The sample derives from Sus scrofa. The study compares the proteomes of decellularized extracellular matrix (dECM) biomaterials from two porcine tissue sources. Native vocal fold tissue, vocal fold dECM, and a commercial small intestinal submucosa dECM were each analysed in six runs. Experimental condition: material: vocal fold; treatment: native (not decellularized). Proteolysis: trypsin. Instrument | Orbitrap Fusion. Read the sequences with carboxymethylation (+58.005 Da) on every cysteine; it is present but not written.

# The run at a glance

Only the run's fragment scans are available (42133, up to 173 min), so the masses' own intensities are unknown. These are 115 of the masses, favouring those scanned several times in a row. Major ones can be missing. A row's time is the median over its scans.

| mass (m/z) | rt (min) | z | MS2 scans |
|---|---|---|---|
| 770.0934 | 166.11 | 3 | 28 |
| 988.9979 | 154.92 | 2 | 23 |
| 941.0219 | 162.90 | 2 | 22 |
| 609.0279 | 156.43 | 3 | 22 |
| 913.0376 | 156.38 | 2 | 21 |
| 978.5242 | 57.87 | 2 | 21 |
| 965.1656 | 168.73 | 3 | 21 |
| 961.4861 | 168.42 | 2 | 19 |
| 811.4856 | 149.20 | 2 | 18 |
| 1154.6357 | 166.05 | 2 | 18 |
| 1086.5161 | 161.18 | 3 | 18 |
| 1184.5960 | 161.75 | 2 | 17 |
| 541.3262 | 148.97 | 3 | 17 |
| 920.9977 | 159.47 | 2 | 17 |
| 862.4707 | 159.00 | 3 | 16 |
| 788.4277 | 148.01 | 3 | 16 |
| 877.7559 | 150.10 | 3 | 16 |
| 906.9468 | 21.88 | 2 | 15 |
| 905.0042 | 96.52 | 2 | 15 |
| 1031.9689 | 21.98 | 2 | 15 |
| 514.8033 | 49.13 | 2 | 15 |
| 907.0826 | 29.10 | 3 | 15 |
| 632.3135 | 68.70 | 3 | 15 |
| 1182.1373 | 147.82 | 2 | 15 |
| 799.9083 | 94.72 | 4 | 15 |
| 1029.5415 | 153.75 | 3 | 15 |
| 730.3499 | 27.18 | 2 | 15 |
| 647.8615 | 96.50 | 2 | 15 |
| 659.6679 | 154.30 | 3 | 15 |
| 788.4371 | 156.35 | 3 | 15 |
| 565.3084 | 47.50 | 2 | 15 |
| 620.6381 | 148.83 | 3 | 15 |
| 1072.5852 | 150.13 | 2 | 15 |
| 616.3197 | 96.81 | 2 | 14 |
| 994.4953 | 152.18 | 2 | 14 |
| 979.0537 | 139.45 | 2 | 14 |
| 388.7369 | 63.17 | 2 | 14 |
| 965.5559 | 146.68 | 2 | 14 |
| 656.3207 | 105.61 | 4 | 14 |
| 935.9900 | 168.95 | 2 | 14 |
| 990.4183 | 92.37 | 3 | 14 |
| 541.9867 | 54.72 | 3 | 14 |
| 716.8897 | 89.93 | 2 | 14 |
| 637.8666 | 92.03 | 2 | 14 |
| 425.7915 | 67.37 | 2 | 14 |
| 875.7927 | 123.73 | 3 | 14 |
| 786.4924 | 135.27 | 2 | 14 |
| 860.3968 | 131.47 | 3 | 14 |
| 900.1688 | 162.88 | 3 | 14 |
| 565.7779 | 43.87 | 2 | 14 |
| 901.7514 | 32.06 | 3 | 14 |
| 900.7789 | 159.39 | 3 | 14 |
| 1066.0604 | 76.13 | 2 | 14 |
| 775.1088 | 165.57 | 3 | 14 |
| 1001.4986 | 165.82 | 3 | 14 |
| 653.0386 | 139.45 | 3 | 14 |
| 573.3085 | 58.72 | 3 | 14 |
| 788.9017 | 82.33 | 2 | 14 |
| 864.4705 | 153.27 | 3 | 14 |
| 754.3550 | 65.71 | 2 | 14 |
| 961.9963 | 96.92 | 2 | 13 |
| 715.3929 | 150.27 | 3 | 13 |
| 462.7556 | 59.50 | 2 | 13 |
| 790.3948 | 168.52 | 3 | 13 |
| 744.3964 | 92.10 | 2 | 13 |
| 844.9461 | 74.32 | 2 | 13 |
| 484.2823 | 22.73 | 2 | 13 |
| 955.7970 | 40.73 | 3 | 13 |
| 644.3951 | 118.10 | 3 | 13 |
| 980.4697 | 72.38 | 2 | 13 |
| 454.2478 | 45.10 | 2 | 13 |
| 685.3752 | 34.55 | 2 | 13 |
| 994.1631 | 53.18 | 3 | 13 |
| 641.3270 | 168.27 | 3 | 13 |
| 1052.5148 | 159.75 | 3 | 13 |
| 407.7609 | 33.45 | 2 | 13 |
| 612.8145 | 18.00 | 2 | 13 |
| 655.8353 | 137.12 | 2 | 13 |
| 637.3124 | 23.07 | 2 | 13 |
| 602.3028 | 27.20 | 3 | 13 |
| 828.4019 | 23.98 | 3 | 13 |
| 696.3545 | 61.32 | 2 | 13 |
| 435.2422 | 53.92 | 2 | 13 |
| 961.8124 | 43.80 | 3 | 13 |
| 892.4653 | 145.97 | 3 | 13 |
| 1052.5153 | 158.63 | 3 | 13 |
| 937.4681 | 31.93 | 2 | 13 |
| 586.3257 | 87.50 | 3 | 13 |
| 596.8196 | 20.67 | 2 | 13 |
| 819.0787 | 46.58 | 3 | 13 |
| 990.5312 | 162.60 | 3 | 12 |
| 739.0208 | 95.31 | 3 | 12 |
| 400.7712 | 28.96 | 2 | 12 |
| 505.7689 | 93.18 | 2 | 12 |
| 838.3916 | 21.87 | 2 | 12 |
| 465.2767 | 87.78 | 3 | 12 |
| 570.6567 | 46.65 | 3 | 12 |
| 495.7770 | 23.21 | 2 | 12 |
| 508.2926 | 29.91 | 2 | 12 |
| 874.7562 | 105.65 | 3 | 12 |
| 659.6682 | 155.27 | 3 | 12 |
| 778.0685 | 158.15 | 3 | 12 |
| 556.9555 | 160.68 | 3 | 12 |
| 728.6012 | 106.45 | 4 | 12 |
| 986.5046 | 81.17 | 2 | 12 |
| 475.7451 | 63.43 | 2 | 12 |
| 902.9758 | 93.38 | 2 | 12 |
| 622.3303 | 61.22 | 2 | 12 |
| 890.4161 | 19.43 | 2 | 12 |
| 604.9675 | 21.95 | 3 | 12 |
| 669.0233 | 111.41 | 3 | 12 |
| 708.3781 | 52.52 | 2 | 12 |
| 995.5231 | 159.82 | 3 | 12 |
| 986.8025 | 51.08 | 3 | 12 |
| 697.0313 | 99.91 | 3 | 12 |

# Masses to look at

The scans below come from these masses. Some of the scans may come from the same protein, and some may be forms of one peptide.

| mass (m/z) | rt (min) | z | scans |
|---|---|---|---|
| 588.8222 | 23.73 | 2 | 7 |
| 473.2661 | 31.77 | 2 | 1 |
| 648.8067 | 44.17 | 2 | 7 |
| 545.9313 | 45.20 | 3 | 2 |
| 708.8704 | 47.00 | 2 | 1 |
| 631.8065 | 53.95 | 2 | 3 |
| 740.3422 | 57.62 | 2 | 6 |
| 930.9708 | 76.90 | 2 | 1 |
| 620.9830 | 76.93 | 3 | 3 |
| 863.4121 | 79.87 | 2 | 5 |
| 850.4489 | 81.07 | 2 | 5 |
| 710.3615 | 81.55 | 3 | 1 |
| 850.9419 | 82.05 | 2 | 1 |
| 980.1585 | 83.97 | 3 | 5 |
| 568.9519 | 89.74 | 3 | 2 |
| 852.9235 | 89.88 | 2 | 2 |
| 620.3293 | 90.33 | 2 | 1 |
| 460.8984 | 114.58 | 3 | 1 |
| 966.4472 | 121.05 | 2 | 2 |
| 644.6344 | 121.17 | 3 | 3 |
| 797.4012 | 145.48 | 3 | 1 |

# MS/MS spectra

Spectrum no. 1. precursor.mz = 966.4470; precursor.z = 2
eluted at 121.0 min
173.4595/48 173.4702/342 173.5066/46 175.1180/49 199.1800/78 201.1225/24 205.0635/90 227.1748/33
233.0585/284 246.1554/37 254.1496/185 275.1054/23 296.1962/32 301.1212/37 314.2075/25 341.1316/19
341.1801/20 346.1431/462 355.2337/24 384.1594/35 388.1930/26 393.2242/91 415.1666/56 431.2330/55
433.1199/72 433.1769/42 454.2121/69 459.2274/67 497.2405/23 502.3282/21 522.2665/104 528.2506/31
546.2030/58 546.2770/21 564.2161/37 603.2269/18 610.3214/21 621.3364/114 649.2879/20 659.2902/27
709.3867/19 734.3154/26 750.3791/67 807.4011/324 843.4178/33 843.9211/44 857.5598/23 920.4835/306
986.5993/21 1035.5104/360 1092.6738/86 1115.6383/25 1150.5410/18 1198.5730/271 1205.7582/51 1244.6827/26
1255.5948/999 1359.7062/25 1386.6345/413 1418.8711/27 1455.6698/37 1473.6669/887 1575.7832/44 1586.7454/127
Fragment assignments: 175.12 [y1 +R] | 246.16 [y2 +A] | 393.22 [y3 +F] | 522.27 [y4 +E] | 621.34 [y5 +V] | 750.38 [y6 +E] | 807.40 [y7 +G] | 920.48 [y8 +L] | 1035.51 [y9 +D] | 1198.57 [y10 +Y] | 1255.59 [y11 +G] | 1386.63 [y12 +M] | 1473.67 [y13 +S] | 1586.75 [y14 +I] | 233.06 [b2 +AC] | 346.14 [b3 +L] | 459.23 [b4 +I] | 734.32 [b7 +SMG] | 528.25 [b5-H2O] | 659.29 [b6-H2O] | 205.06 [a2] | 431.23 [a4] | 199.18 [int LI-CO] | 201.12 [int IS] | 227.17 [int LI] | 275.11 [int CL] | 296.20 [int LIS-H2O] | 314.21 [int LIS] | 388.19 [int CLI]
Potential peptides:
* ACLISMGYDLGEVEFAR | high, 99%

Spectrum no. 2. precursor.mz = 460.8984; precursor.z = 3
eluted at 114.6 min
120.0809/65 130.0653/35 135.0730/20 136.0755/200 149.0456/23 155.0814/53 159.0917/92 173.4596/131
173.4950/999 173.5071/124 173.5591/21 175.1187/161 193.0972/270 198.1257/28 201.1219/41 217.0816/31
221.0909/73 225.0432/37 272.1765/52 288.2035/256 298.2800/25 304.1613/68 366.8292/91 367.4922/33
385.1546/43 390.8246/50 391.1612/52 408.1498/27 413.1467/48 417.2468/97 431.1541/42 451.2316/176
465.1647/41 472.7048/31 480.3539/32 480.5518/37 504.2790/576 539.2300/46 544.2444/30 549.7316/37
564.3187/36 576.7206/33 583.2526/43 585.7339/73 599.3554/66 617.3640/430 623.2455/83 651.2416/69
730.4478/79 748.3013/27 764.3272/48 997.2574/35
Fragment assignments: 175.12 [y1 +R] | 288.20 [y2 +I] | 417.25 [y3 +E] | 504.28 [y4 +S] | 617.36 [y5 +L] | 730.45 [y6 +L] | 221.09 [b2 +GY] | 465.16 [b4 +ED] | 651.24 [b5 +W] | 764.33 [b6 +L] | 599.36 [y5-H2O] | 193.10 [a2] | 623.25 [a5] | 201.12 [int LS] | 217.08 [int SE] | 413.15 [int EDW-H2O] | 431.15 [int EDW] | 544.24 [int EDWL] | 136.08 [immonium Y] | 159.09 [immonium W]
Potential peptides:
* GYEDWLLSEIR | high, 99%

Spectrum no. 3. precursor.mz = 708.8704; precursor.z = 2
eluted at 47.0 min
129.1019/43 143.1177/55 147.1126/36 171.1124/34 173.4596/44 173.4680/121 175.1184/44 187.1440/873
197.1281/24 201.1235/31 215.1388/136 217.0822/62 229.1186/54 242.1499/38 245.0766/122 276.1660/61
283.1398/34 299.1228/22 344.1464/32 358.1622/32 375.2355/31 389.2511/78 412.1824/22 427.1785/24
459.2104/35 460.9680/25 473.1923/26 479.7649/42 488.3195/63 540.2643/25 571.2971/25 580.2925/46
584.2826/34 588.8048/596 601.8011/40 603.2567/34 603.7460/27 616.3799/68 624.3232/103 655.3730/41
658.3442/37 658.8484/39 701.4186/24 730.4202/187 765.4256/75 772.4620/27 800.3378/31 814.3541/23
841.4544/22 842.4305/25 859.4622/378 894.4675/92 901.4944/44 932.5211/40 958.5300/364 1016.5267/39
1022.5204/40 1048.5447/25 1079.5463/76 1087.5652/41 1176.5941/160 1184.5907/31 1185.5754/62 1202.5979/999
Fragment assignments: 175.12 [y1 +R] | 276.17 [y2 +T] | 389.25 [y3 +L] | 488.32 [y4 +V] | 616.38 [y5 +Q] | 730.42 [y6 +N] | 859.46 [y7 +E] | 958.53 [y8 +V] | 479.76 [y8^2] | 1087.57 [y9 +E] | 1202.60 [y10 +N[+0.9840]] | 601.80 [y10^2] | 658.34 [y11^2 +I] | 215.14 [b2 +TI] | 459.21 [b4 +N[+0.9840]E] | 841.45 [y7-H2O] | 842.43 [y7-NH3] | 1184.59 [y10-H2O] | 1185.58 [y10-NH3] | 197.13 [b2-H2O] | 540.26 [b5-H2O] | 187.14 [a2] | 201.12 [int IN[+0.9840]-CO] | 217.08 [int N[+0.9840]E-CO] | 229.12 [int IN[+0.9840]] | 245.08 [int N[+0.9840]E] | 344.15 [int N[+0.9840]EV] | 358.16 [int IN[+0.9840]E] | 658.85 [y11^2 isotope]
Potential peptides:
* TIN[+0.9840]EVENQVLTR | high, 99%

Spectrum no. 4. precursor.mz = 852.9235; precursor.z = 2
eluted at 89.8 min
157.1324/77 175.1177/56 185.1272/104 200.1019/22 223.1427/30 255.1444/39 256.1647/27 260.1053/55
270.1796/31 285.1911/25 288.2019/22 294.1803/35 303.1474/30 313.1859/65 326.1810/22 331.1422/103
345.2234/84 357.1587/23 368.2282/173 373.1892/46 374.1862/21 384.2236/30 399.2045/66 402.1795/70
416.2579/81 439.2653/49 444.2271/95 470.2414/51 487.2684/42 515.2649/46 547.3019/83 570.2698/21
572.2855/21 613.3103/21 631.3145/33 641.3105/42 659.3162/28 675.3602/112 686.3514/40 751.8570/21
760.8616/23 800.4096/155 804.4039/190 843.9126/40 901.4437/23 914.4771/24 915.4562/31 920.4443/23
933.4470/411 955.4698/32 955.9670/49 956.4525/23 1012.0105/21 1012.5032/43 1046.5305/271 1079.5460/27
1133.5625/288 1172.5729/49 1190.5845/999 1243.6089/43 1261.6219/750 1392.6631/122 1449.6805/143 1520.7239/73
Fragment assignments: 175.12 [y1 +R] | 288.20 [y2 +L] | 345.22 [y3 +G] | 416.26 [y4 +A] | 547.30 [y5 +M] | 675.36 [y6 +Q] | 804.40 [y7 +E] | 933.45 [y8 +E] | 1046.53 [y9 +L] | 1133.56 [y10 +S] | 1190.58 [y11 +G] | 1261.62 [y12 +A] | 631.31 [y12^2] | 1392.66 [y13 +M] | 1449.68 [y14 +G] | 1520.72 [y15 +A] | 760.86 [y15^2] | 185.13 [b2 +LA] | 256.16 [b3 +A] | 313.19 [b4 +G] | 444.23 [b5 +M] | 515.26 [b6 +A] | 572.29 [b7 +G] | 659.32 [b8 +S] | 901.44 [b10 +LE] | 1172.57 [y11-H2O] | 1243.61 [y12-H2O] | 751.86 [y15-H2O^2] | 641.31 [b8-H2O] | 157.13 [a2] | 285.19 [a4] | 487.27 [a6] | 843.91 [precursor-H2O^2] | 200.10 [int AAG] | 260.11 [int QM] | 331.14 [int QMA] | 373.19 [int MAGL]
Potential peptides:
* LAAGMAGSLEEQMAGLR | high, 99%

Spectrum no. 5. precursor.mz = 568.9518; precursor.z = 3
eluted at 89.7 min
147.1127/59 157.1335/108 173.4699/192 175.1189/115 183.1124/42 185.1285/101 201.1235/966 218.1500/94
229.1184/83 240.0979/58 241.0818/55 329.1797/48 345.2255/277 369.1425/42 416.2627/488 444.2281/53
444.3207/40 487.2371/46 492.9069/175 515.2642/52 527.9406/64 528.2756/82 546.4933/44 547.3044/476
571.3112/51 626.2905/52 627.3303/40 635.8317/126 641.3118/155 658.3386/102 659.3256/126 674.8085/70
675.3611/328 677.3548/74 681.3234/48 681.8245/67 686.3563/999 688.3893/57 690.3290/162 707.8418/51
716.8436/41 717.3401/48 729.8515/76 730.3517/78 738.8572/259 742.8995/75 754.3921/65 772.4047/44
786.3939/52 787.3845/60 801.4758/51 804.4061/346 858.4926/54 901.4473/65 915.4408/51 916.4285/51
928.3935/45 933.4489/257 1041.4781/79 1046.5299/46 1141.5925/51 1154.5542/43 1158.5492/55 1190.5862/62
The same neutral mass as scan 4, in a different charge state and at about the same time. Shared peaks include scan 4's y3, y4, y5, y6, y7, y8, y9 and y11.
Fragment assignments: 175.12 [y1 +R] | 345.23 [y3 +GL] | 416.26 [y4 +A] | 547.30 [y5 +M] | 675.36 [y6 +Q] | 804.41 [y7 +E] | 933.45 [y8 +E] | 1046.53 [y9 +L] | 1190.59 [y11 +GS] | 185.13 [b2 +LA] | 444.23 [b5 +AGM] | 515.26 [b6 +A] | 659.33 [b8 +GS] | 772.40 [b9 +L] | 901.45 [b10 +E] | 1158.55 [b12 +EQ] | 658.34 [y6-NH3] | 786.39 [y7-H2O] | 787.38 [y7-NH3] | 915.44 [y8-H2O] | 916.43 [y8-NH3] | 641.31 [b8-H2O] | 754.39 [b9-H2O] | 157.13 [a2] | 183.11 [int SL-H2O] | 201.12 [int SL]
Potential peptides:
* LAAGMAGSLEEQMAGLR | high, 99%

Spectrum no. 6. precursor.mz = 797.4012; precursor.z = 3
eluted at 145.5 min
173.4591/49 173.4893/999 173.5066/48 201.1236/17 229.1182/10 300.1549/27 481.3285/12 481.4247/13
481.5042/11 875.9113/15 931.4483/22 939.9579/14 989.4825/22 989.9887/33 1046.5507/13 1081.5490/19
Fragment assignments: 875.91 [y14^2] | 939.96 [y15^2 +Q] | 989.48 [y16^2 +V] | 1081.55 [y18^2 +AL] | 229.12 [b2 +DI] | 300.15 [b3 +A] | 931.45 [y15-NH3^2] | 201.12 [a2] | 989.99 [y16^2 isotope]
Potential peptides:
* DIALVQQLFEALCKEEPETR | fairly high, 90%

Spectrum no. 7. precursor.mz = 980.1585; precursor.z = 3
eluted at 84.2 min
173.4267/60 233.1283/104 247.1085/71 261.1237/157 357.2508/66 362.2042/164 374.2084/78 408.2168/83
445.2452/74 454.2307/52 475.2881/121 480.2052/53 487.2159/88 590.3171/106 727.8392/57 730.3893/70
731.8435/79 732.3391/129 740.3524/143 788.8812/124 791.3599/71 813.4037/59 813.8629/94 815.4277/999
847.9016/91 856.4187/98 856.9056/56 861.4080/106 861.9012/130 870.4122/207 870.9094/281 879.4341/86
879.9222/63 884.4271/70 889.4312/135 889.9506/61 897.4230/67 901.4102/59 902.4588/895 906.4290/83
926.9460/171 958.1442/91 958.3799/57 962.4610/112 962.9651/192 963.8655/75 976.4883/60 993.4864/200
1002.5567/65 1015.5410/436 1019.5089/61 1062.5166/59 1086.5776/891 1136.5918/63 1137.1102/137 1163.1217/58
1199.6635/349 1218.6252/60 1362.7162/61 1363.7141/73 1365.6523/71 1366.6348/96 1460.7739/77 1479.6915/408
Fragment assignments: 362.20 [y3 +NTK] | 475.29 [y4 +I] | 590.32 [y5 +D] | 815.43 [y7 +PQ] | 408.22 [y7^2] | 902.46 [y8 +S] | 1015.54 [y9 +L] | 1086.58 [y10 +A] | 1199.66 [y11 +I] | 1362.72 [y12 +Y] | 730.39 [y13^2 +P] | 1136.59 [y21^2] | 993.49 [b8] | 1365.65 [b12] | 1479.69 [b13 +N] | 740.35 [b13^2] | 788.88 [b14^2 +P] | 870.41 [b15^2 +Y] | 926.95 [b16^2 +I] | 962.46 [b17^2 +A] | 1062.52 [b19^2 +LS] | 731.84 [b13-NH3^2] | 861.41 [b15-H2O^2] | 861.90 [b15-NH3^2] | 247.11 [a2] | 233.13 [int PY-CO] | 261.12 [int PY] | 374.21 [int PYI] | 445.25 [int PYIA] | 454.23 [int PQDI] | 487.22 [int PSSTN] | 732.34 [b13-NH3^2 isotope] | 870.91 [b15^2 isotope] | 962.97 [b17^2 isotope] | 1363.71 [y12 isotope]
Potential peptides:
* ICQTYGLRPSSTNPYIALSPQDINTK | high, 99%

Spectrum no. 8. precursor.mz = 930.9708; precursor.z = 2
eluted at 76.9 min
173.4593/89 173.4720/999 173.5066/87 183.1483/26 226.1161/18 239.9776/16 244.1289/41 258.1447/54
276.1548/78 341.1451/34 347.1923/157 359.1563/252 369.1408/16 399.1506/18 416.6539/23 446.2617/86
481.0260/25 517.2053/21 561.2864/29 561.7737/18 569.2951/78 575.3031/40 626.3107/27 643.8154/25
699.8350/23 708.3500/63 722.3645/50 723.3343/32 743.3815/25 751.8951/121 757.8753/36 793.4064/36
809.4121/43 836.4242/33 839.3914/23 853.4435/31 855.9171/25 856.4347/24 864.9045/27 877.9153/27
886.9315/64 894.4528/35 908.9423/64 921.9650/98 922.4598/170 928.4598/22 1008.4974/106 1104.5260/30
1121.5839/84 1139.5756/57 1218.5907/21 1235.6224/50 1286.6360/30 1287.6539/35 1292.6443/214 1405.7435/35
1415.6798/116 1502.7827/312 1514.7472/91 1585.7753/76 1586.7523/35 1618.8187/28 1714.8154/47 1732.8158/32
Fragment assignments: 276.15 [y2 +EK] | 347.19 [y3 +A] | 446.26 [y4 +V] | 575.30 [y5 +E] | 722.36 [y6 +F] | 793.41 [y7 +A] | 894.45 [y8 +T] | 1008.50 [y9 +N] | 1121.58 [y10 +L] | 561.29 [y10^2] | 1235.62 [y11 +N] | 1292.64 [y12 +G] | 1405.74 [y13 +I] | 1502.78 [y14 +P] | 751.90 [y14^2] | 809.41 [y15^2 +D] | 1732.82 [y16 +D] | 244.13 [b2 +KD] | 359.16 [b3 +D] | 569.30 [b5 +PI] | 626.31 [b6 +G] | 853.44 [b8 +NL] | 1139.58 [b11 +NTA] | 1286.64 [b12 +F] | 643.82 [b12^2] | 1415.68 [b13 +E] | 708.35 [b13^2] | 1514.75 [b14 +V] | 757.88 [b14^2] | 1585.78 [b15 +A] | 1714.82 [b16 +E] | 258.14 [y2-H2O] | 1218.59 [y11-NH3] | 743.38 [y14-NH3^2] | 226.12 [b2-H2O] | 341.15 [b3-H2O] | 723.33 [b7-NH3] | 836.42 [b8-NH3] | 561.77 [b11-NH3^2] | 699.84 [b13-NH3^2] | 921.97 [precursor-H2O^2] | 922.46 [precursor-NH3^2]
Potential peptides:
* KDDPIGNLNTAFEVAEK | high, 99%

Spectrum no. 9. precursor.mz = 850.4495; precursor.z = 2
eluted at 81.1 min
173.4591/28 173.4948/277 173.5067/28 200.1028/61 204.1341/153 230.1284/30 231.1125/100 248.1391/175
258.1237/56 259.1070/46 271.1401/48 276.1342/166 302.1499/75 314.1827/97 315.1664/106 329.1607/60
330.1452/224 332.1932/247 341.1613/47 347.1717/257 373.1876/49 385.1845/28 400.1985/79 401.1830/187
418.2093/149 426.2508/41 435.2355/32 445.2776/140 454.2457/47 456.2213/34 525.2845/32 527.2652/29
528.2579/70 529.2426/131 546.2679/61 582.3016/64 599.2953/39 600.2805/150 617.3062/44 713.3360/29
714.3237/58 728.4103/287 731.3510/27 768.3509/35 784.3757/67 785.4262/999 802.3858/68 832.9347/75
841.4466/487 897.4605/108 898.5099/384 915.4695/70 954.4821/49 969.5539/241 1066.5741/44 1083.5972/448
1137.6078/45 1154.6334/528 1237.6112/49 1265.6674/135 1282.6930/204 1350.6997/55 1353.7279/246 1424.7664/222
Fragment assignments: 204.13 [y2 +GK] | 332.19 [y3 +Q] | 445.28 [y4 +I] | 728.41 [y6 +PW] | 785.43 [y7 +G] | 898.51 [y8 +I] | 969.55 [y9 +A] | 1083.60 [y10 +N] | 1154.63 [y11 +A] | 1282.69 [y12 +Q] | 1353.73 [y13 +A] | 1424.77 [y14 +A] | 276.13 [b2 +QF] | 347.17 [b3 +A] | 418.21 [b4 +A] | 546.27 [b5 +Q] | 617.31 [b6 +A] | 731.35 [b7 +N] | 802.39 [b8 +A] | 915.47 [b9 +I] | 314.18 [y3-H2O] | 315.17 [y3-NH3] | 1066.57 [y10-NH3] | 1137.61 [y11-NH3] | 1265.67 [y12-NH3] | 258.12 [b2-H2O] | 259.11 [b2-NH3] | 329.16 [b3-H2O] | 330.15 [b3-NH3] | 400.20 [b4-H2O] | 401.18 [b4-NH3] | 528.26 [b5-H2O] | 529.24 [b5-NH3] | 599.30 [b6-H2O] | 600.28 [b6-NH3] | 713.34 [b7-H2O] | 714.32 [b7-NH3] | 784.38 [b8-H2O] | 897.46 [b9-H2O] | 954.48 [b10-H2O] | 1237.61 [b12-H2O] | 1350.70 [b13-H2O] | 248.14 [a2] | 841.45 [precursor-H2O^2] | 200.10 [int AQ] | 271.14 [int AAQ] | 341.16 [int GPW] | 385.18 [int AQAN] | 454.25 [int IGPW] | 525.28 [int PWIQ] | 582.30 [int PWIQG]
Potential peptides:
* QFAAQANAIGPWIQGK | high, 99%

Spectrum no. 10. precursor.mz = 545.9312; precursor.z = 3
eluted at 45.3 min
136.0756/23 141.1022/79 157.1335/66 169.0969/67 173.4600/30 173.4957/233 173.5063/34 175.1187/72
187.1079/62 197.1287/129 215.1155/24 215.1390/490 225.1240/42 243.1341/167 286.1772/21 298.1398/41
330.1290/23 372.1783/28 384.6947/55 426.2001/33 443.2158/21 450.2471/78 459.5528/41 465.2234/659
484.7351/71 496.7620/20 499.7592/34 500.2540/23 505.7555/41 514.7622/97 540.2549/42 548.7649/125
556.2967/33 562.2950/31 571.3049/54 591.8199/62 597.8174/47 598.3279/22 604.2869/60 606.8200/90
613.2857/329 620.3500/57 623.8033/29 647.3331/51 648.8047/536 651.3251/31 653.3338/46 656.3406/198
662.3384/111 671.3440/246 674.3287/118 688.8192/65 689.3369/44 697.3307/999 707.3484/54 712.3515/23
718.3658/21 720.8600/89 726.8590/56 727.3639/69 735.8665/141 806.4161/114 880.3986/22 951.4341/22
Fragment assignments: 175.12 [y1 +R] | 384.69 [y5^2] | 484.74 [y7^2 +AE] | 548.76 [y8^2 +Q] | 613.29 [y9^2 +E] | 648.80 [y10^2 +A] | 697.33 [y11^2 +P] | 465.22 [y11^3] | 243.13 [b2 +EL] | 880.40 [y6-NH3] | 951.43 [y7-NH3] | 688.82 [y11-NH3^2] | 225.12 [b2-H2O] | 215.14 [a2] | 540.25 [precursor-NH3^3] | 141.10 [int PA-CO] | 169.10 [int PA] | 298.14 [int PAE] | 426.20 [int PAEQ] | 136.08 [immonium Y]
Potential peptides:
* ELPAEQAEYCIRR | high, 99%

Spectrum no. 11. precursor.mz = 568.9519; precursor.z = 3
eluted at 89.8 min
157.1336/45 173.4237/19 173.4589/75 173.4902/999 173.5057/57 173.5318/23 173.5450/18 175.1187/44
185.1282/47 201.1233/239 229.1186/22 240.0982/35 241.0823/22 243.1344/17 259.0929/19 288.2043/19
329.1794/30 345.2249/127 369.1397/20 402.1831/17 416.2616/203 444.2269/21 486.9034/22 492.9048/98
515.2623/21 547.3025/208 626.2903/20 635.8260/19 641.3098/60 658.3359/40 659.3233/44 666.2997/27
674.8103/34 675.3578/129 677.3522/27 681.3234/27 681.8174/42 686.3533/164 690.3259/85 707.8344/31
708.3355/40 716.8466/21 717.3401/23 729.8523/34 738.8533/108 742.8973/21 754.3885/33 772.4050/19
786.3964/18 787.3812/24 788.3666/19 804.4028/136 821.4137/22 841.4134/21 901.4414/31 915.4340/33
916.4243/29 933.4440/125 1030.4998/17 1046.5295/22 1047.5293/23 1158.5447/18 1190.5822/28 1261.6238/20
Same precursor as scan 5 and at about the same time. Shared peaks include that scan's y3, y4, y5, y6, y7, y8, y9 and y11.
Fragment assignments: 175.12 [y1 +R] | 288.20 [y2 +L] | 345.22 [y3 +G] | 416.26 [y4 +A] | 547.30 [y5 +M] | 675.36 [y6 +Q] | 804.40 [y7 +E] | 933.44 [y8 +E] | 1046.53 [y9 +L] | 1190.58 [y11 +GS] | 1261.62 [y12 +A] | 185.13 [b2 +LA] | 444.23 [b5 +AGM] | 515.26 [b6 +A] | 659.32 [b8 +GS] | 772.41 [b9 +L] | 901.44 [b10 +E] | 1158.54 [b12 +EQ] | 658.34 [y6-NH3] | 786.40 [y7-H2O] | 787.38 [y7-NH3] | 915.43 [y8-H2O] | 916.42 [y8-NH3] | 641.31 [b8-H2O] | 754.39 [b9-H2O] | 157.13 [a2] | 329.18 [int AGSL] | 1047.53 [y9 isotope]
Potential peptides:
* LAAGMAGSLEEQMAGLR | high, 99%

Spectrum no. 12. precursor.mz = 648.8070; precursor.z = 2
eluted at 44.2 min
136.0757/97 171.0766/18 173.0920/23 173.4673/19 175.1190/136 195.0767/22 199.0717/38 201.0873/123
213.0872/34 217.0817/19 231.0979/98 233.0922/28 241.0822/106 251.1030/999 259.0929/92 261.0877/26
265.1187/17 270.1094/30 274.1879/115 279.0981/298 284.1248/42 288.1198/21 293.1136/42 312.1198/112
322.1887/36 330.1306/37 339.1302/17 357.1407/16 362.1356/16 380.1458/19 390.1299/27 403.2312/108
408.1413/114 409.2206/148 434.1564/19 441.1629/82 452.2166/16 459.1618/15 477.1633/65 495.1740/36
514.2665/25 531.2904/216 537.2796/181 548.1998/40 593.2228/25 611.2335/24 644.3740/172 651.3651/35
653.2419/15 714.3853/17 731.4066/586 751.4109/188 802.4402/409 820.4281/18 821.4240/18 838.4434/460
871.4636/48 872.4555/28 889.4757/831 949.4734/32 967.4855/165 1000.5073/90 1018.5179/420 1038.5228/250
Fragment assignments: 175.12 [y1 +R] | 274.19 [y2 +V] | 403.23 [y3 +E] | 531.29 [y4 +Q] | 644.37 [y5 +L] | 731.41 [y6 +S] | 802.44 [y7 +A] | 889.48 [y8 +S] | 1018.52 [y9 +E] | 279.10 [b2 +DY] | 408.14 [b3 +E] | 495.17 [b4 +S] | 653.24 [b6 +AS] | 514.27 [y4-NH3] | 714.39 [y6-NH3] | 871.46 [y8-H2O] | 872.46 [y8-NH3] | 1000.51 [y9-H2O] | 261.09 [b2-H2O] | 390.13 [b3-H2O] | 477.16 [b4-H2O] | 548.20 [b5-H2O] | 251.10 [a2] | 380.15 [a3] | 199.07 [int ES-H2O] | 217.08 [int ES] | 265.12 [int YE-CO] | 270.11 [int ESA-H2O] | 288.12 [int ESA] | 293.11 [int YE] | 136.08 [immonium Y]
Potential peptides:
* DYESASLQEVR | high, 99%
Probably co-isolated: EEAESTLQSFR [z=2] - 259.09 [b2] | 322.19 [y2] | 330.13 [b3] | 409.22 [y3] | 537.28 [y4] | 751.41 [y6] | 838.44 [y7] | 967.49 [y8] | 1038.52 [y9]

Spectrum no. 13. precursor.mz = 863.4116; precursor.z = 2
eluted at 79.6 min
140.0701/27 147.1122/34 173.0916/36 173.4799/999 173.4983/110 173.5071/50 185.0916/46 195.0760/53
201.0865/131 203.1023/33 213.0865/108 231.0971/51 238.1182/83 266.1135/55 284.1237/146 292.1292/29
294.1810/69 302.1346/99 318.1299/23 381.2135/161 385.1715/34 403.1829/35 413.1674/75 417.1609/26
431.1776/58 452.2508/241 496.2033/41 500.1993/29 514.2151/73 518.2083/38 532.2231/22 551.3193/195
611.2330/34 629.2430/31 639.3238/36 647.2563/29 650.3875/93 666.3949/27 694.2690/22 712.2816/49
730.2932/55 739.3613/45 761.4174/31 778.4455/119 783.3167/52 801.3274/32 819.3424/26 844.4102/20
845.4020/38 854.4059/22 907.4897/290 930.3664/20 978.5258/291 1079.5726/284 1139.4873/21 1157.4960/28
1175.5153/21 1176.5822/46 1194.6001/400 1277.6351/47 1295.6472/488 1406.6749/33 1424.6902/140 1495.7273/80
Fragment assignments: 147.11 [y1 +K] | 294.18 [y2 +F] | 381.21 [y3 +S] | 452.25 [y4 +A] | 551.32 [y5 +V] | 650.39 [y6 +V] | 778.45 [y7 +Q] | 907.49 [y8 +E] | 978.53 [y9 +A] | 1079.57 [y10 +T] | 1194.60 [y11 +D] | 1295.65 [y12 +T] | 1424.69 [y13 +E] | 1495.73 [y14 +A] | 231.10 [b2 +ET] | 302.13 [b3 +A] | 431.18 [b4 +E] | 532.22 [b5 +T] | 647.26 [b6 +D] | 819.34 [b8 +TA] | 1175.52 [b11 +EQV] | 761.42 [y7-NH3] | 1176.58 [y11-H2O] | 1277.64 [y12-H2O] | 639.32 [y12-H2O^2] | 1406.67 [y13-H2O] | 739.36 [y14-H2O^2] | 213.09 [b2-H2O] | 284.12 [b3-H2O] | 413.17 [b4-H2O] | 514.22 [b5-H2O] | 629.24 [b6-H2O] | 730.29 [b7-H2O] | 801.33 [b8-H2O] | 930.37 [b9-H2O] | 1157.50 [b11-H2O] | 203.10 [a2] | 403.18 [a4] | 854.41 [precursor-H2O^2] | 173.09 [int TA] | 201.09 [int AE] | 318.13 [int TDT] | 417.16 [int AETD]
Potential peptides:
* ETAETDTAEQVVASFK | high, 99%

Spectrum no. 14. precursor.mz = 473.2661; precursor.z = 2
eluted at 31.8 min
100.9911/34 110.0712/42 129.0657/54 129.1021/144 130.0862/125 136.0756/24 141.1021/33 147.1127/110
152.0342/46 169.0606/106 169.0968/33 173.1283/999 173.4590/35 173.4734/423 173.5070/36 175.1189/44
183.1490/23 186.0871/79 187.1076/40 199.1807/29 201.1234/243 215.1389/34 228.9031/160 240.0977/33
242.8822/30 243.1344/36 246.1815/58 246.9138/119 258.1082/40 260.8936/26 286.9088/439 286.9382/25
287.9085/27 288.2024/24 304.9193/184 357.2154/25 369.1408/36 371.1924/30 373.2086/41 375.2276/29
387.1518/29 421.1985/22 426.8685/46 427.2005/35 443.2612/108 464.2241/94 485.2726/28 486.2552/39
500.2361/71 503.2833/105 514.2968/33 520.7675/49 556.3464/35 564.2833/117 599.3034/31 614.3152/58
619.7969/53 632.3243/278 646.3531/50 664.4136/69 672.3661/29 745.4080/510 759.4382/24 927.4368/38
Fragment assignments: 147.11 [y1 +K] | 246.18 [y2 +V] | 375.23 [y3 +E] | 503.28 [y4 +Q] | 632.32 [y5 +E] | 745.41 [y6 +I] | 373.21 [y6^2] | 201.12 [b2 +SL] | 129.10 [y1-H2O] | 130.09 [y1-NH3] | 357.22 [y3-H2O] | 485.27 [y4-H2O] | 486.26 [y4-NH3] | 614.32 [y5-H2O] | 173.13 [a2] | 215.14 [int IE-CO] | 240.10 [int EQ-H2O] | 243.13 [int IE] | 258.11 [int EQ] | 369.14 [int EQE-H2O] | 371.19 [int IEQ] | 387.15 [int EQE] | 500.24 [int IEQE]
Potential peptides:
* SLIEQEVK | fairly high, 90%
* SLLEQEVK | very low, 5%

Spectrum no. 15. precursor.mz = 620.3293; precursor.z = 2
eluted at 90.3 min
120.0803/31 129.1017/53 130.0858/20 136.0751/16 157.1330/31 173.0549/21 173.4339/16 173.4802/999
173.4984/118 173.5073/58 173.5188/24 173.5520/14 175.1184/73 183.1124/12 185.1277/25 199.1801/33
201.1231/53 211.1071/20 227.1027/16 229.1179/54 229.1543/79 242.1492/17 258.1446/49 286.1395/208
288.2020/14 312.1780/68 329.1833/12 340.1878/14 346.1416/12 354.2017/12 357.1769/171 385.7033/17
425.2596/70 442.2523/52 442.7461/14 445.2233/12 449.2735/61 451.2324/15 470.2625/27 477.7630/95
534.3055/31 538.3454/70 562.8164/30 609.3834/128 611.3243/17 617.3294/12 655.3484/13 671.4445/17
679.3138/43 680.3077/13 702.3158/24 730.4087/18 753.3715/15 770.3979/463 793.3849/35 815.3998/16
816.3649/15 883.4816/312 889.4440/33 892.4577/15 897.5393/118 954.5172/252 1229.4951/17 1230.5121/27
Fragment assignments: 175.12 [y1 +R] | 312.18 [y2 +H] | 425.26 [y3 +I] | 538.35 [y4 +L] | 609.38 [y5 +A] | 770.40 [y6 +C] | 385.70 [y6^2] | 883.48 [y7 +L] | 954.52 [y8 +A] | 477.76 [y8^2] | 534.31 [y9^2 +L] | 562.82 [y10^2 +G] | 173.05 [b2 +DG] | 286.14 [b3 +L] | 357.18 [b4 +A] | 470.26 [b5 +L] | 702.32 [b7 +CA] | 815.40 [b8 +L] | 753.37 [y6-NH3] | 258.14 [a3] | 329.18 [a4] | 611.32 [precursor-H2O^2] | 157.13 [int LA-CO] | 185.13 [int LA] | 242.15 [int GLA] | 346.14 [int ALC]
Potential peptides:
* DGLALCALIHR | high, 99%

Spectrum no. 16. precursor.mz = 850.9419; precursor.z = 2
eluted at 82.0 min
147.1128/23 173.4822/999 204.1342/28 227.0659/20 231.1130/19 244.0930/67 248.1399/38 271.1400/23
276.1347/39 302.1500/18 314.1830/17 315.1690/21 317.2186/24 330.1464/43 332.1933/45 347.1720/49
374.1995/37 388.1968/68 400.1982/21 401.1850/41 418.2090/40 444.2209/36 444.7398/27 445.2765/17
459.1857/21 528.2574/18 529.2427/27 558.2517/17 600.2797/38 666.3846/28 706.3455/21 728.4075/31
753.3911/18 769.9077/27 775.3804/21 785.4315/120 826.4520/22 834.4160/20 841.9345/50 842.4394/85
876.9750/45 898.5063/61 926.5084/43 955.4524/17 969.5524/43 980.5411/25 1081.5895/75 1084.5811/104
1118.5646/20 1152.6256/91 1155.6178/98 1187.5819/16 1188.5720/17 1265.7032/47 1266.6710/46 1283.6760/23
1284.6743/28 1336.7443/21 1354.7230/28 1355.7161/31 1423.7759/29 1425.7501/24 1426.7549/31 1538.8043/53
Compared with scan 9, this peptide measures about 0.98 Da heavier. The peaks in common include scan 9's b3, b4, y2, y3, y4, y6, y7 and y9. Moved by the same mass: that scan's y10 to 1084.58, y11 to 1155.62, y12 to 1283.68, y13 to 1354.72, y14 to 1425.75.
Fragment assignments: 147.11 [y1 +K] | 204.13 [y2 +G] | 332.19 [y3 +Q] | 445.28 [y4 +I] | 728.41 [y6 +PW] | 785.43 [y7 +G] | 969.55 [y9 +AI] | 1084.58 [y10 +N[+0.9840]] | 1155.62 [y11 +A] | 1283.68 [y12 +Q] | 1354.72 [y13 +A] | 1425.75 [y14 +A] | 276.13 [b2 +QF] | 347.17 [b3 +A] | 418.21 [b4 +A] | 314.18 [y3-H2O] | 315.17 [y3-NH3] | 330.15 [b3-NH3] | 400.20 [b4-H2O] | 401.19 [b4-NH3] | 528.26 [b5-H2O] | 529.24 [b5-NH3] | 600.28 [b6-NH3] | 248.14 [a2] | 841.93 [precursor-H2O^2] | 271.14 [int AAQ] | 842.44 [precursor-H2O^2 isotope] | 1284.67 [y12 isotope] | 1355.72 [y13 isotope] | 1426.75 [y14 isotope]
Potential peptides:
* QFAAQAN[+0.9840]AIGPWIQGK | high, 99%

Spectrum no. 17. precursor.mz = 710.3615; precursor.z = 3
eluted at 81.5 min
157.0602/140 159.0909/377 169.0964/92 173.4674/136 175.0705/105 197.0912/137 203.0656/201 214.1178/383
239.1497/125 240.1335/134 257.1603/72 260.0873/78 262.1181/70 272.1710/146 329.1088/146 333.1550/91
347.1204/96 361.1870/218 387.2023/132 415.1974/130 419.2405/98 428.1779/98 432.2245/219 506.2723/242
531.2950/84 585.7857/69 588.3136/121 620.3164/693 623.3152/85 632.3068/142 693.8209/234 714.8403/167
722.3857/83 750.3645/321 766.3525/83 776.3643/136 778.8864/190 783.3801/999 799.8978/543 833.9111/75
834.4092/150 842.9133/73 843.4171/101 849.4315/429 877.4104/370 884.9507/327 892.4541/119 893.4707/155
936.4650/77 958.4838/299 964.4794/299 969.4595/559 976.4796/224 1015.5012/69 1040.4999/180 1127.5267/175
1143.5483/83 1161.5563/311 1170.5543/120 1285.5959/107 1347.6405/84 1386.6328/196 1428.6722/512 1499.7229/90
Fragment assignments: 632.31 [y6] | 776.36 [y8 +GS] | 877.41 [y9 +T] | 976.48 [y10 +V] | 1170.55 [y12 +GH] | 585.79 [y12^2] | 1285.60 [y13 +D] | 1386.63 [y14 +T] | 693.82 [y14^2] | 1499.72 [y15 +I] | 750.36 [y15^2] | 799.90 [y16^2 +V] | 849.43 [y17^2 +V] | 884.95 [y18^2 +A] | 958.48 [y19^2 +F] | 1015.50 [y20^2 +N] | 214.12 [b2 +VN] | 361.19 [b3 +F] | 432.22 [b4 +A] | 531.30 [b5 +V] | 197.09 [b2-NH3] | 415.20 [b4-NH3] | 333.16 [int NFA]
Potential peptides:
* VNFAVVITDGHVTGSPCGGIK | high, 99%
Probably co-isolated: SDGSVQKPGFSAWYNSFPR [z=3] - 203.07 [b2] | 260.09 [b3] | 272.17 [y2] | 347.12 [b4] | 419.24 [y3] | 506.27 [y4] | 620.32 [y5] | 783.38 [y6] | 969.46 [y7] | 1040.50 [y8] | 1127.53 [y9] | 1161.56 [b12] | 1347.64 [b13] | 1428.67 [y12]

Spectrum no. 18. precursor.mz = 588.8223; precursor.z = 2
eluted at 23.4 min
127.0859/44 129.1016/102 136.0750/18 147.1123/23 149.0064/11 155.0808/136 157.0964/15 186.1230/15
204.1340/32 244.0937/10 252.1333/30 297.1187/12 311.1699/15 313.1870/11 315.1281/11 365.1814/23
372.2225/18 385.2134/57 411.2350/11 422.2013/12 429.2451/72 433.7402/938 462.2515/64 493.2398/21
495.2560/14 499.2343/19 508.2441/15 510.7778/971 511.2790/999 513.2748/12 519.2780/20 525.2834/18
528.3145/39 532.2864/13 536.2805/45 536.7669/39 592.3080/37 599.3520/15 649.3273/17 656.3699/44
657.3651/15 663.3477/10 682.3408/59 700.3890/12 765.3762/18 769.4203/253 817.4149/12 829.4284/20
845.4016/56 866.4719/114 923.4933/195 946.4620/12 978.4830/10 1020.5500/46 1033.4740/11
Fragment assignments: no ion series assigned
Potential peptides: none found

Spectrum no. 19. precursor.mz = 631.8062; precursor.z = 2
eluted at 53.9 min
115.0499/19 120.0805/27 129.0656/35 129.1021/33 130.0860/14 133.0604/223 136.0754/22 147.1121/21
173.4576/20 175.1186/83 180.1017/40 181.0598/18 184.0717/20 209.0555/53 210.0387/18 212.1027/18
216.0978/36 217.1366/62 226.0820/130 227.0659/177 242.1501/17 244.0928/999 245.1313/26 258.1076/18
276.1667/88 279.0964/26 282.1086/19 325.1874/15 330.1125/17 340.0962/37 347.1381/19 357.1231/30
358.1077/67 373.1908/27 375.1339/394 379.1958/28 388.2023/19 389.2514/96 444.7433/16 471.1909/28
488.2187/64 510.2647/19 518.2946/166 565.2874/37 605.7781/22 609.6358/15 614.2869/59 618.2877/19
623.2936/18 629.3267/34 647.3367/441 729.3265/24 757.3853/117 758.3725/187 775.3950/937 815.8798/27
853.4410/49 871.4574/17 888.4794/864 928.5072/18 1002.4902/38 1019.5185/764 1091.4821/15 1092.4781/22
Fragment assignments: 175.12 [y1 +R] | 276.17 [y2 +T] | 389.25 [y3 +L] | 518.29 [y4 +E] | 647.34 [y5 +E] | 775.40 [y6 +Q] | 388.20 [y6^2] | 888.48 [y7 +L] | 444.74 [y7^2] | 1019.52 [y8 +M] | 510.26 [y8^2] | 244.09 [b2 +DQ] | 375.13 [b3 +M] | 488.22 [b4 +L] | 629.33 [y5-H2O] | 757.39 [y6-H2O] | 758.37 [y6-NH3] | 379.20 [y6-H2O^2] | 871.46 [y7-NH3] | 1002.49 [y8-NH3] | 565.29 [y9-H2O^2] | 226.08 [b2-H2O] | 227.07 [b2-NH3] | 357.12 [b3-H2O] | 358.11 [b3-NH3] | 471.19 [b4-NH3] | 216.10 [a2] | 347.14 [a3] | 623.29 [precursor-NH3^2] | 217.14 [int ML-CO] | 242.15 [int LQ] | 245.13 [int ML] | 258.11 [int QE] | 373.19 [int QML]
Potential peptides:
* DQMLQEELTR | high, 99%

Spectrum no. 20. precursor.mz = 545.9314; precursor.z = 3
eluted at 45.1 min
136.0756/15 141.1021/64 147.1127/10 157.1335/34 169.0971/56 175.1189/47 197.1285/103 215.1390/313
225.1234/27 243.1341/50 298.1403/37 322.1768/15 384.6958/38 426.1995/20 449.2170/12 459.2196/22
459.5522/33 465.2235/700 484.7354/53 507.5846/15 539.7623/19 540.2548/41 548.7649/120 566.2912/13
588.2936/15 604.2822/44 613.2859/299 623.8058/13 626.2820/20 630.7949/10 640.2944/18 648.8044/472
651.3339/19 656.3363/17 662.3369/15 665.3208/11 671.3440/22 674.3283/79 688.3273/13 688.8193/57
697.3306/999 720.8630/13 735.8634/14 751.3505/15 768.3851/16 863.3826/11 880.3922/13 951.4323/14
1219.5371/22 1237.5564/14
Same precursor as scan 10 and at about the same time. The peaks in common include scan 10's y1, y5^2, y7^2, y8^2, y9^2, y10^2, y11^2 and y11^3.
Fragment assignments: 175.12 [y1 +R] | 768.39 [y5] | 384.70 [y5^2] | 449.22 [y6^2 +E] | 484.74 [y7^2 +A] | 548.76 [y8^2 +Q] | 613.29 [y9^2 +E] | 648.80 [y10^2 +A] | 697.33 [y11^2 +P] | 465.22 [y11^3] | 243.13 [b2 +EL] | 588.29 [y4-NH3] | 751.35 [y5-NH3] | 880.39 [y6-NH3] | 951.43 [y7-NH3] | 539.76 [y8-H2O^2] | 604.28 [y9-H2O^2] | 640.29 [y10-NH3^2] | 688.33 [y11-H2O^2] | 688.82 [y11-NH3^2] | 225.12 [b2-H2O] | 322.18 [b3-H2O] | 215.14 [a2] | 540.25 [precursor-NH3^3] | 141.10 [int PA-CO] | 169.10 [int PA] | 298.14 [int PAE] | 426.20 [int PAEQ] | 626.28 [int PAEQAE] | 136.08 [immonium Y]
Potential peptides:
* ELPAEQAEYCIRR | high, 99%

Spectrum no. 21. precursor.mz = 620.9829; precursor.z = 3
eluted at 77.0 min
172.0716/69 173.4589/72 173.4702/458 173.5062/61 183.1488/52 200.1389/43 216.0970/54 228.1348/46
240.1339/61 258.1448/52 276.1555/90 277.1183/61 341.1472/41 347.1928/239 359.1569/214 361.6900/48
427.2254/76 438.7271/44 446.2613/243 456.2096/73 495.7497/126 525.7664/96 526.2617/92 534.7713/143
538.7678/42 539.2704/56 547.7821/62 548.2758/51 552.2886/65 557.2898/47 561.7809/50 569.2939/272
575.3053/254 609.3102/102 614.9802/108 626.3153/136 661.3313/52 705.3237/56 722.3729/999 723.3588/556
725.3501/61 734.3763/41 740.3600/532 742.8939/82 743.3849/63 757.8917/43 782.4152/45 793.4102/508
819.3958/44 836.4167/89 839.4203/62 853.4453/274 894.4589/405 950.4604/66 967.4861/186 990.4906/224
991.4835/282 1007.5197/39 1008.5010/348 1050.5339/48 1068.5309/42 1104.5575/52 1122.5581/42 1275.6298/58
Same neutral mass as scan 8, at another charge and at about the same time. Shared peaks include scan 8's y2, y3, y4, y5, y6, y7, y8 and y9.
Fragment assignments: 276.16 [y2 +EK] | 347.19 [y3 +A] | 446.26 [y4 +V] | 575.31 [y5 +E] | 722.37 [y6 +F] | 361.69 [y6^2] | 793.41 [y7 +A] | 894.46 [y8 +T] | 1008.50 [y9 +N] | 359.16 [b3 +KDD] | 456.21 [b4 +P] | 569.29 [b5 +I] | 626.32 [b6 +G] | 740.36 [b7 +N] | 853.45 [b8 +L] | 427.23 [b8^2] | 967.49 [b9 +N] | 1068.53 [b10 +T] | 534.77 [b10^2] | 258.14 [y2-H2O] | 557.29 [y5-H2O] | 438.73 [y8-H2O^2] | 990.49 [y9-H2O] | 991.48 [y9-NH3] | 495.75 [y9-H2O^2] | 1104.56 [y10-NH3] | 552.29 [y10-H2O^2] | 609.31 [y11-H2O^2] | 1275.63 [y12-NH3] | 742.89 [y14-H2O^2] | 743.38 [y14-NH3^2] | 341.15 [b3-H2O] | 836.42 [b8-NH3] | 950.46 [b9-NH3] | 525.77 [b10-H2O^2] | 526.26 [b10-NH3^2] | 561.78 [b11-NH3^2] | 614.98 [precursor-H2O^3] | 172.07 [int GN] | 200.14 [int NL-CO] | 216.10 [int NT] | 228.13 [int NL] | 277.12 [int FE]
Potential peptides:
* KDDPIGNLNTAFEVAEK | high, 99%

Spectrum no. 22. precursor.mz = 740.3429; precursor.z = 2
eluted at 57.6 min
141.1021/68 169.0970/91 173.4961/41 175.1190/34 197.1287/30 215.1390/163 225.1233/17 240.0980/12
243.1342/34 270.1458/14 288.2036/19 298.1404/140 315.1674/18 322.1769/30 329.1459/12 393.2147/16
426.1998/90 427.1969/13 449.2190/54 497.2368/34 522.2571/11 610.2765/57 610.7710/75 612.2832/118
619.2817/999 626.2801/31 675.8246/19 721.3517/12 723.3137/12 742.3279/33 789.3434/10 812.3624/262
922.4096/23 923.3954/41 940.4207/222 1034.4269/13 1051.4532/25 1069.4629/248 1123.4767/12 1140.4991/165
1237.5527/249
Relative to scan 10, the neutral mass is about 156.10 Da lighter. The peaks in common include that scan's b2 and y1. Moved by the same mass, divided by the ion's charge: that scan's y11^2 to 619.28 (y10^2 here).
Fragment assignments: 175.12 [y1 +R] | 288.20 [y2 +I] | 449.22 [y3 +C] | 612.28 [y4 +Y] | 812.36 [y6 +AE] | 940.42 [y7 +Q] | 1069.46 [y8 +E] | 1140.50 [y9 +A] | 1237.55 [y10 +P] | 619.28 [y10^2] | 675.82 [y11^2 +L] | 243.13 [b2 +EL] | 723.31 [y5-H2O] | 922.41 [y7-H2O] | 923.40 [y7-NH3] | 1051.45 [y8-H2O] | 1123.48 [y9-NH3] | 610.28 [y10-H2O^2] | 610.77 [y10-NH3^2] | 225.12 [b2-H2O] | 322.18 [b3-H2O] | 393.21 [b4-H2O] | 522.26 [b5-H2O] | 721.35 [b7-H2O] | 215.14 [a2] | 141.10 [int PA-CO] | 169.10 [int PA] | 298.14 [int PAE] | 329.15 [int AEQ] | 426.20 [int PAEQ] | 497.24 [int PAEQA] | 626.28 [int PAEQAE]
Potential peptides:
* ELPAEQAEYCIR | high, 99%

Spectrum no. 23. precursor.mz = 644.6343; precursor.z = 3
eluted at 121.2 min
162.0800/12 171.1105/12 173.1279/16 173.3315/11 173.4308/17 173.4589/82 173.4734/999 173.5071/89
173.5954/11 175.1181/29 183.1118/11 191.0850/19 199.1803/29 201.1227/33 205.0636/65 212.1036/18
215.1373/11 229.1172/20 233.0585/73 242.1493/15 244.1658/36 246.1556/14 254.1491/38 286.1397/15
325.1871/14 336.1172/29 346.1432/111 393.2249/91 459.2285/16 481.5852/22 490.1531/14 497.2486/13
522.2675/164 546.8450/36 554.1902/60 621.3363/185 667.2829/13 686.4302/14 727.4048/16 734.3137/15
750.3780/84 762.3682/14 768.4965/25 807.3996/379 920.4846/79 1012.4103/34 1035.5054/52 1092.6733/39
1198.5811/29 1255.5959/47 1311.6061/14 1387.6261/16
Same neutral mass as scan 1, in a different charge state and at about the same time. Recurring here: scan 1's y4, y5, y6, y7, y8, y9, y10 and y11.
Fragment assignments: 175.12 [y1 +R] | 246.16 [y2 +A] | 393.22 [y3 +F] | 522.27 [y4 +E] | 621.34 [y5 +V] | 750.38 [y6 +E] | 807.40 [y7 +G] | 920.48 [y8 +L] | 1035.51 [y9 +D] | 1198.58 [y10 +Y] | 1255.60 [y11 +G] | 233.06 [b2 +AC] | 346.14 [b3 +L] | 459.23 [b4 +I] | 1012.41 [b9] | 205.06 [a2] | 173.13 [int IS-CO] | 183.11 [int IS-H2O] | 201.12 [int IS] | 229.12 [int DL] | 286.14 [int DLG] | 336.12 [int GYD]
Potential peptides:
* ACLISMGYDLGEVEFAR | high, 99%

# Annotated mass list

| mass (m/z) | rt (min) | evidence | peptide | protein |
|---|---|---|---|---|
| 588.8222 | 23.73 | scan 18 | unassigned | - |
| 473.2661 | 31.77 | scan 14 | SLIEQEVK | LYPLA1 |
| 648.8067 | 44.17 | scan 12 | DYESASLQEVR | Alpha-actinin-3 (A0A4X1TK61) |
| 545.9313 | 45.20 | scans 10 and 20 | ELPAEQAEYCIRR | Alpha-actinin-3 (A0A4X1TK61) |
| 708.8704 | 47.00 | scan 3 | TIN[+0.9840]EVENQVLTR | Alpha-actinin-3 (A0A4X1TK61) |
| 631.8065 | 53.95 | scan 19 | DQMLQEELTR | Alpha-actinin-3 (A0A4X1TK61) |
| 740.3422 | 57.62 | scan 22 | ELPAEQAEYCIR | Alpha-actinin-3 (A0A4X1TK61) |
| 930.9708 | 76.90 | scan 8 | KDDPIGNLNTAFEVAEK | Alpha-actinin-3 (A0A4X1TK61) |
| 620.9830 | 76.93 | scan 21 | KDDPIGNLNTAFEVAEK | Alpha-actinin-3 (A0A4X1TK61) |
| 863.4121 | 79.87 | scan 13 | ETAETDTAEQVVASFK | Alpha-actinin-3 (A0A4X1TK61) |
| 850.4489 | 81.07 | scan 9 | QFAAQANAIGPWIQGK | Alpha-actinin-3 (A0A4X1TK61) |
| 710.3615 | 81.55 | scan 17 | VNFAVVITDGHVTGSPCGGIK | Collagen alpha-2(VI) chain (A0A480W6C8) |
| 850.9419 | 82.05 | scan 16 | QFAAQAN[+0.9840]AIGPWIQGK | Alpha-actinin-3 (A0A4X1TK61) |
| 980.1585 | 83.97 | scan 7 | ICQTYGLRPSSTNPYIALSPQDINTK | Alpha-actinin-3 (A0A4X1TK61) |
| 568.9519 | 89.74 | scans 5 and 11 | LAAGMAGSLEEQMAGLR | Alpha-actinin-3 (A0A4X1TK61) |
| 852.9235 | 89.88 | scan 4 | LAAGMAGSLEEQMAGLR | Alpha-actinin-3 (A0A4X1TK61) |
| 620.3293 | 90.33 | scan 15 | DGLALCALIHR | Alpha-actinin-3 (A0A4X1TK61) |
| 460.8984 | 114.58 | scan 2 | GYEDWLLSEIR | Alpha-actinin-3 (A0A4X1TK61) |
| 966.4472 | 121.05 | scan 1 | ACLISMGYDLGEVEFAR | Alpha-actinin-3 (A0A4X1TK61) |
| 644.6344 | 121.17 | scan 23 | ACLISMGYDLGEVEFAR | Alpha-actinin-3 (A0A4X1TK61) |
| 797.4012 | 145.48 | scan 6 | DIALVQQLFEALCKEEPETR | ECPAS |

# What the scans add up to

- Scans 1, 2, 3, 4, 5, 7, 8, 9, 10, 11, 12, 13, 15, 16, 19, 20, 21, 22 and 23: 13 peptides of Alpha-actinin-3 (A0A4X1TK61). These scans cover residues 190-200, 213-229, 392-402, 436-446, 593-618, 630-639, 649-664, 671-687, 742-753, 788-804, 829-844 and 861-873 of its 902 residues.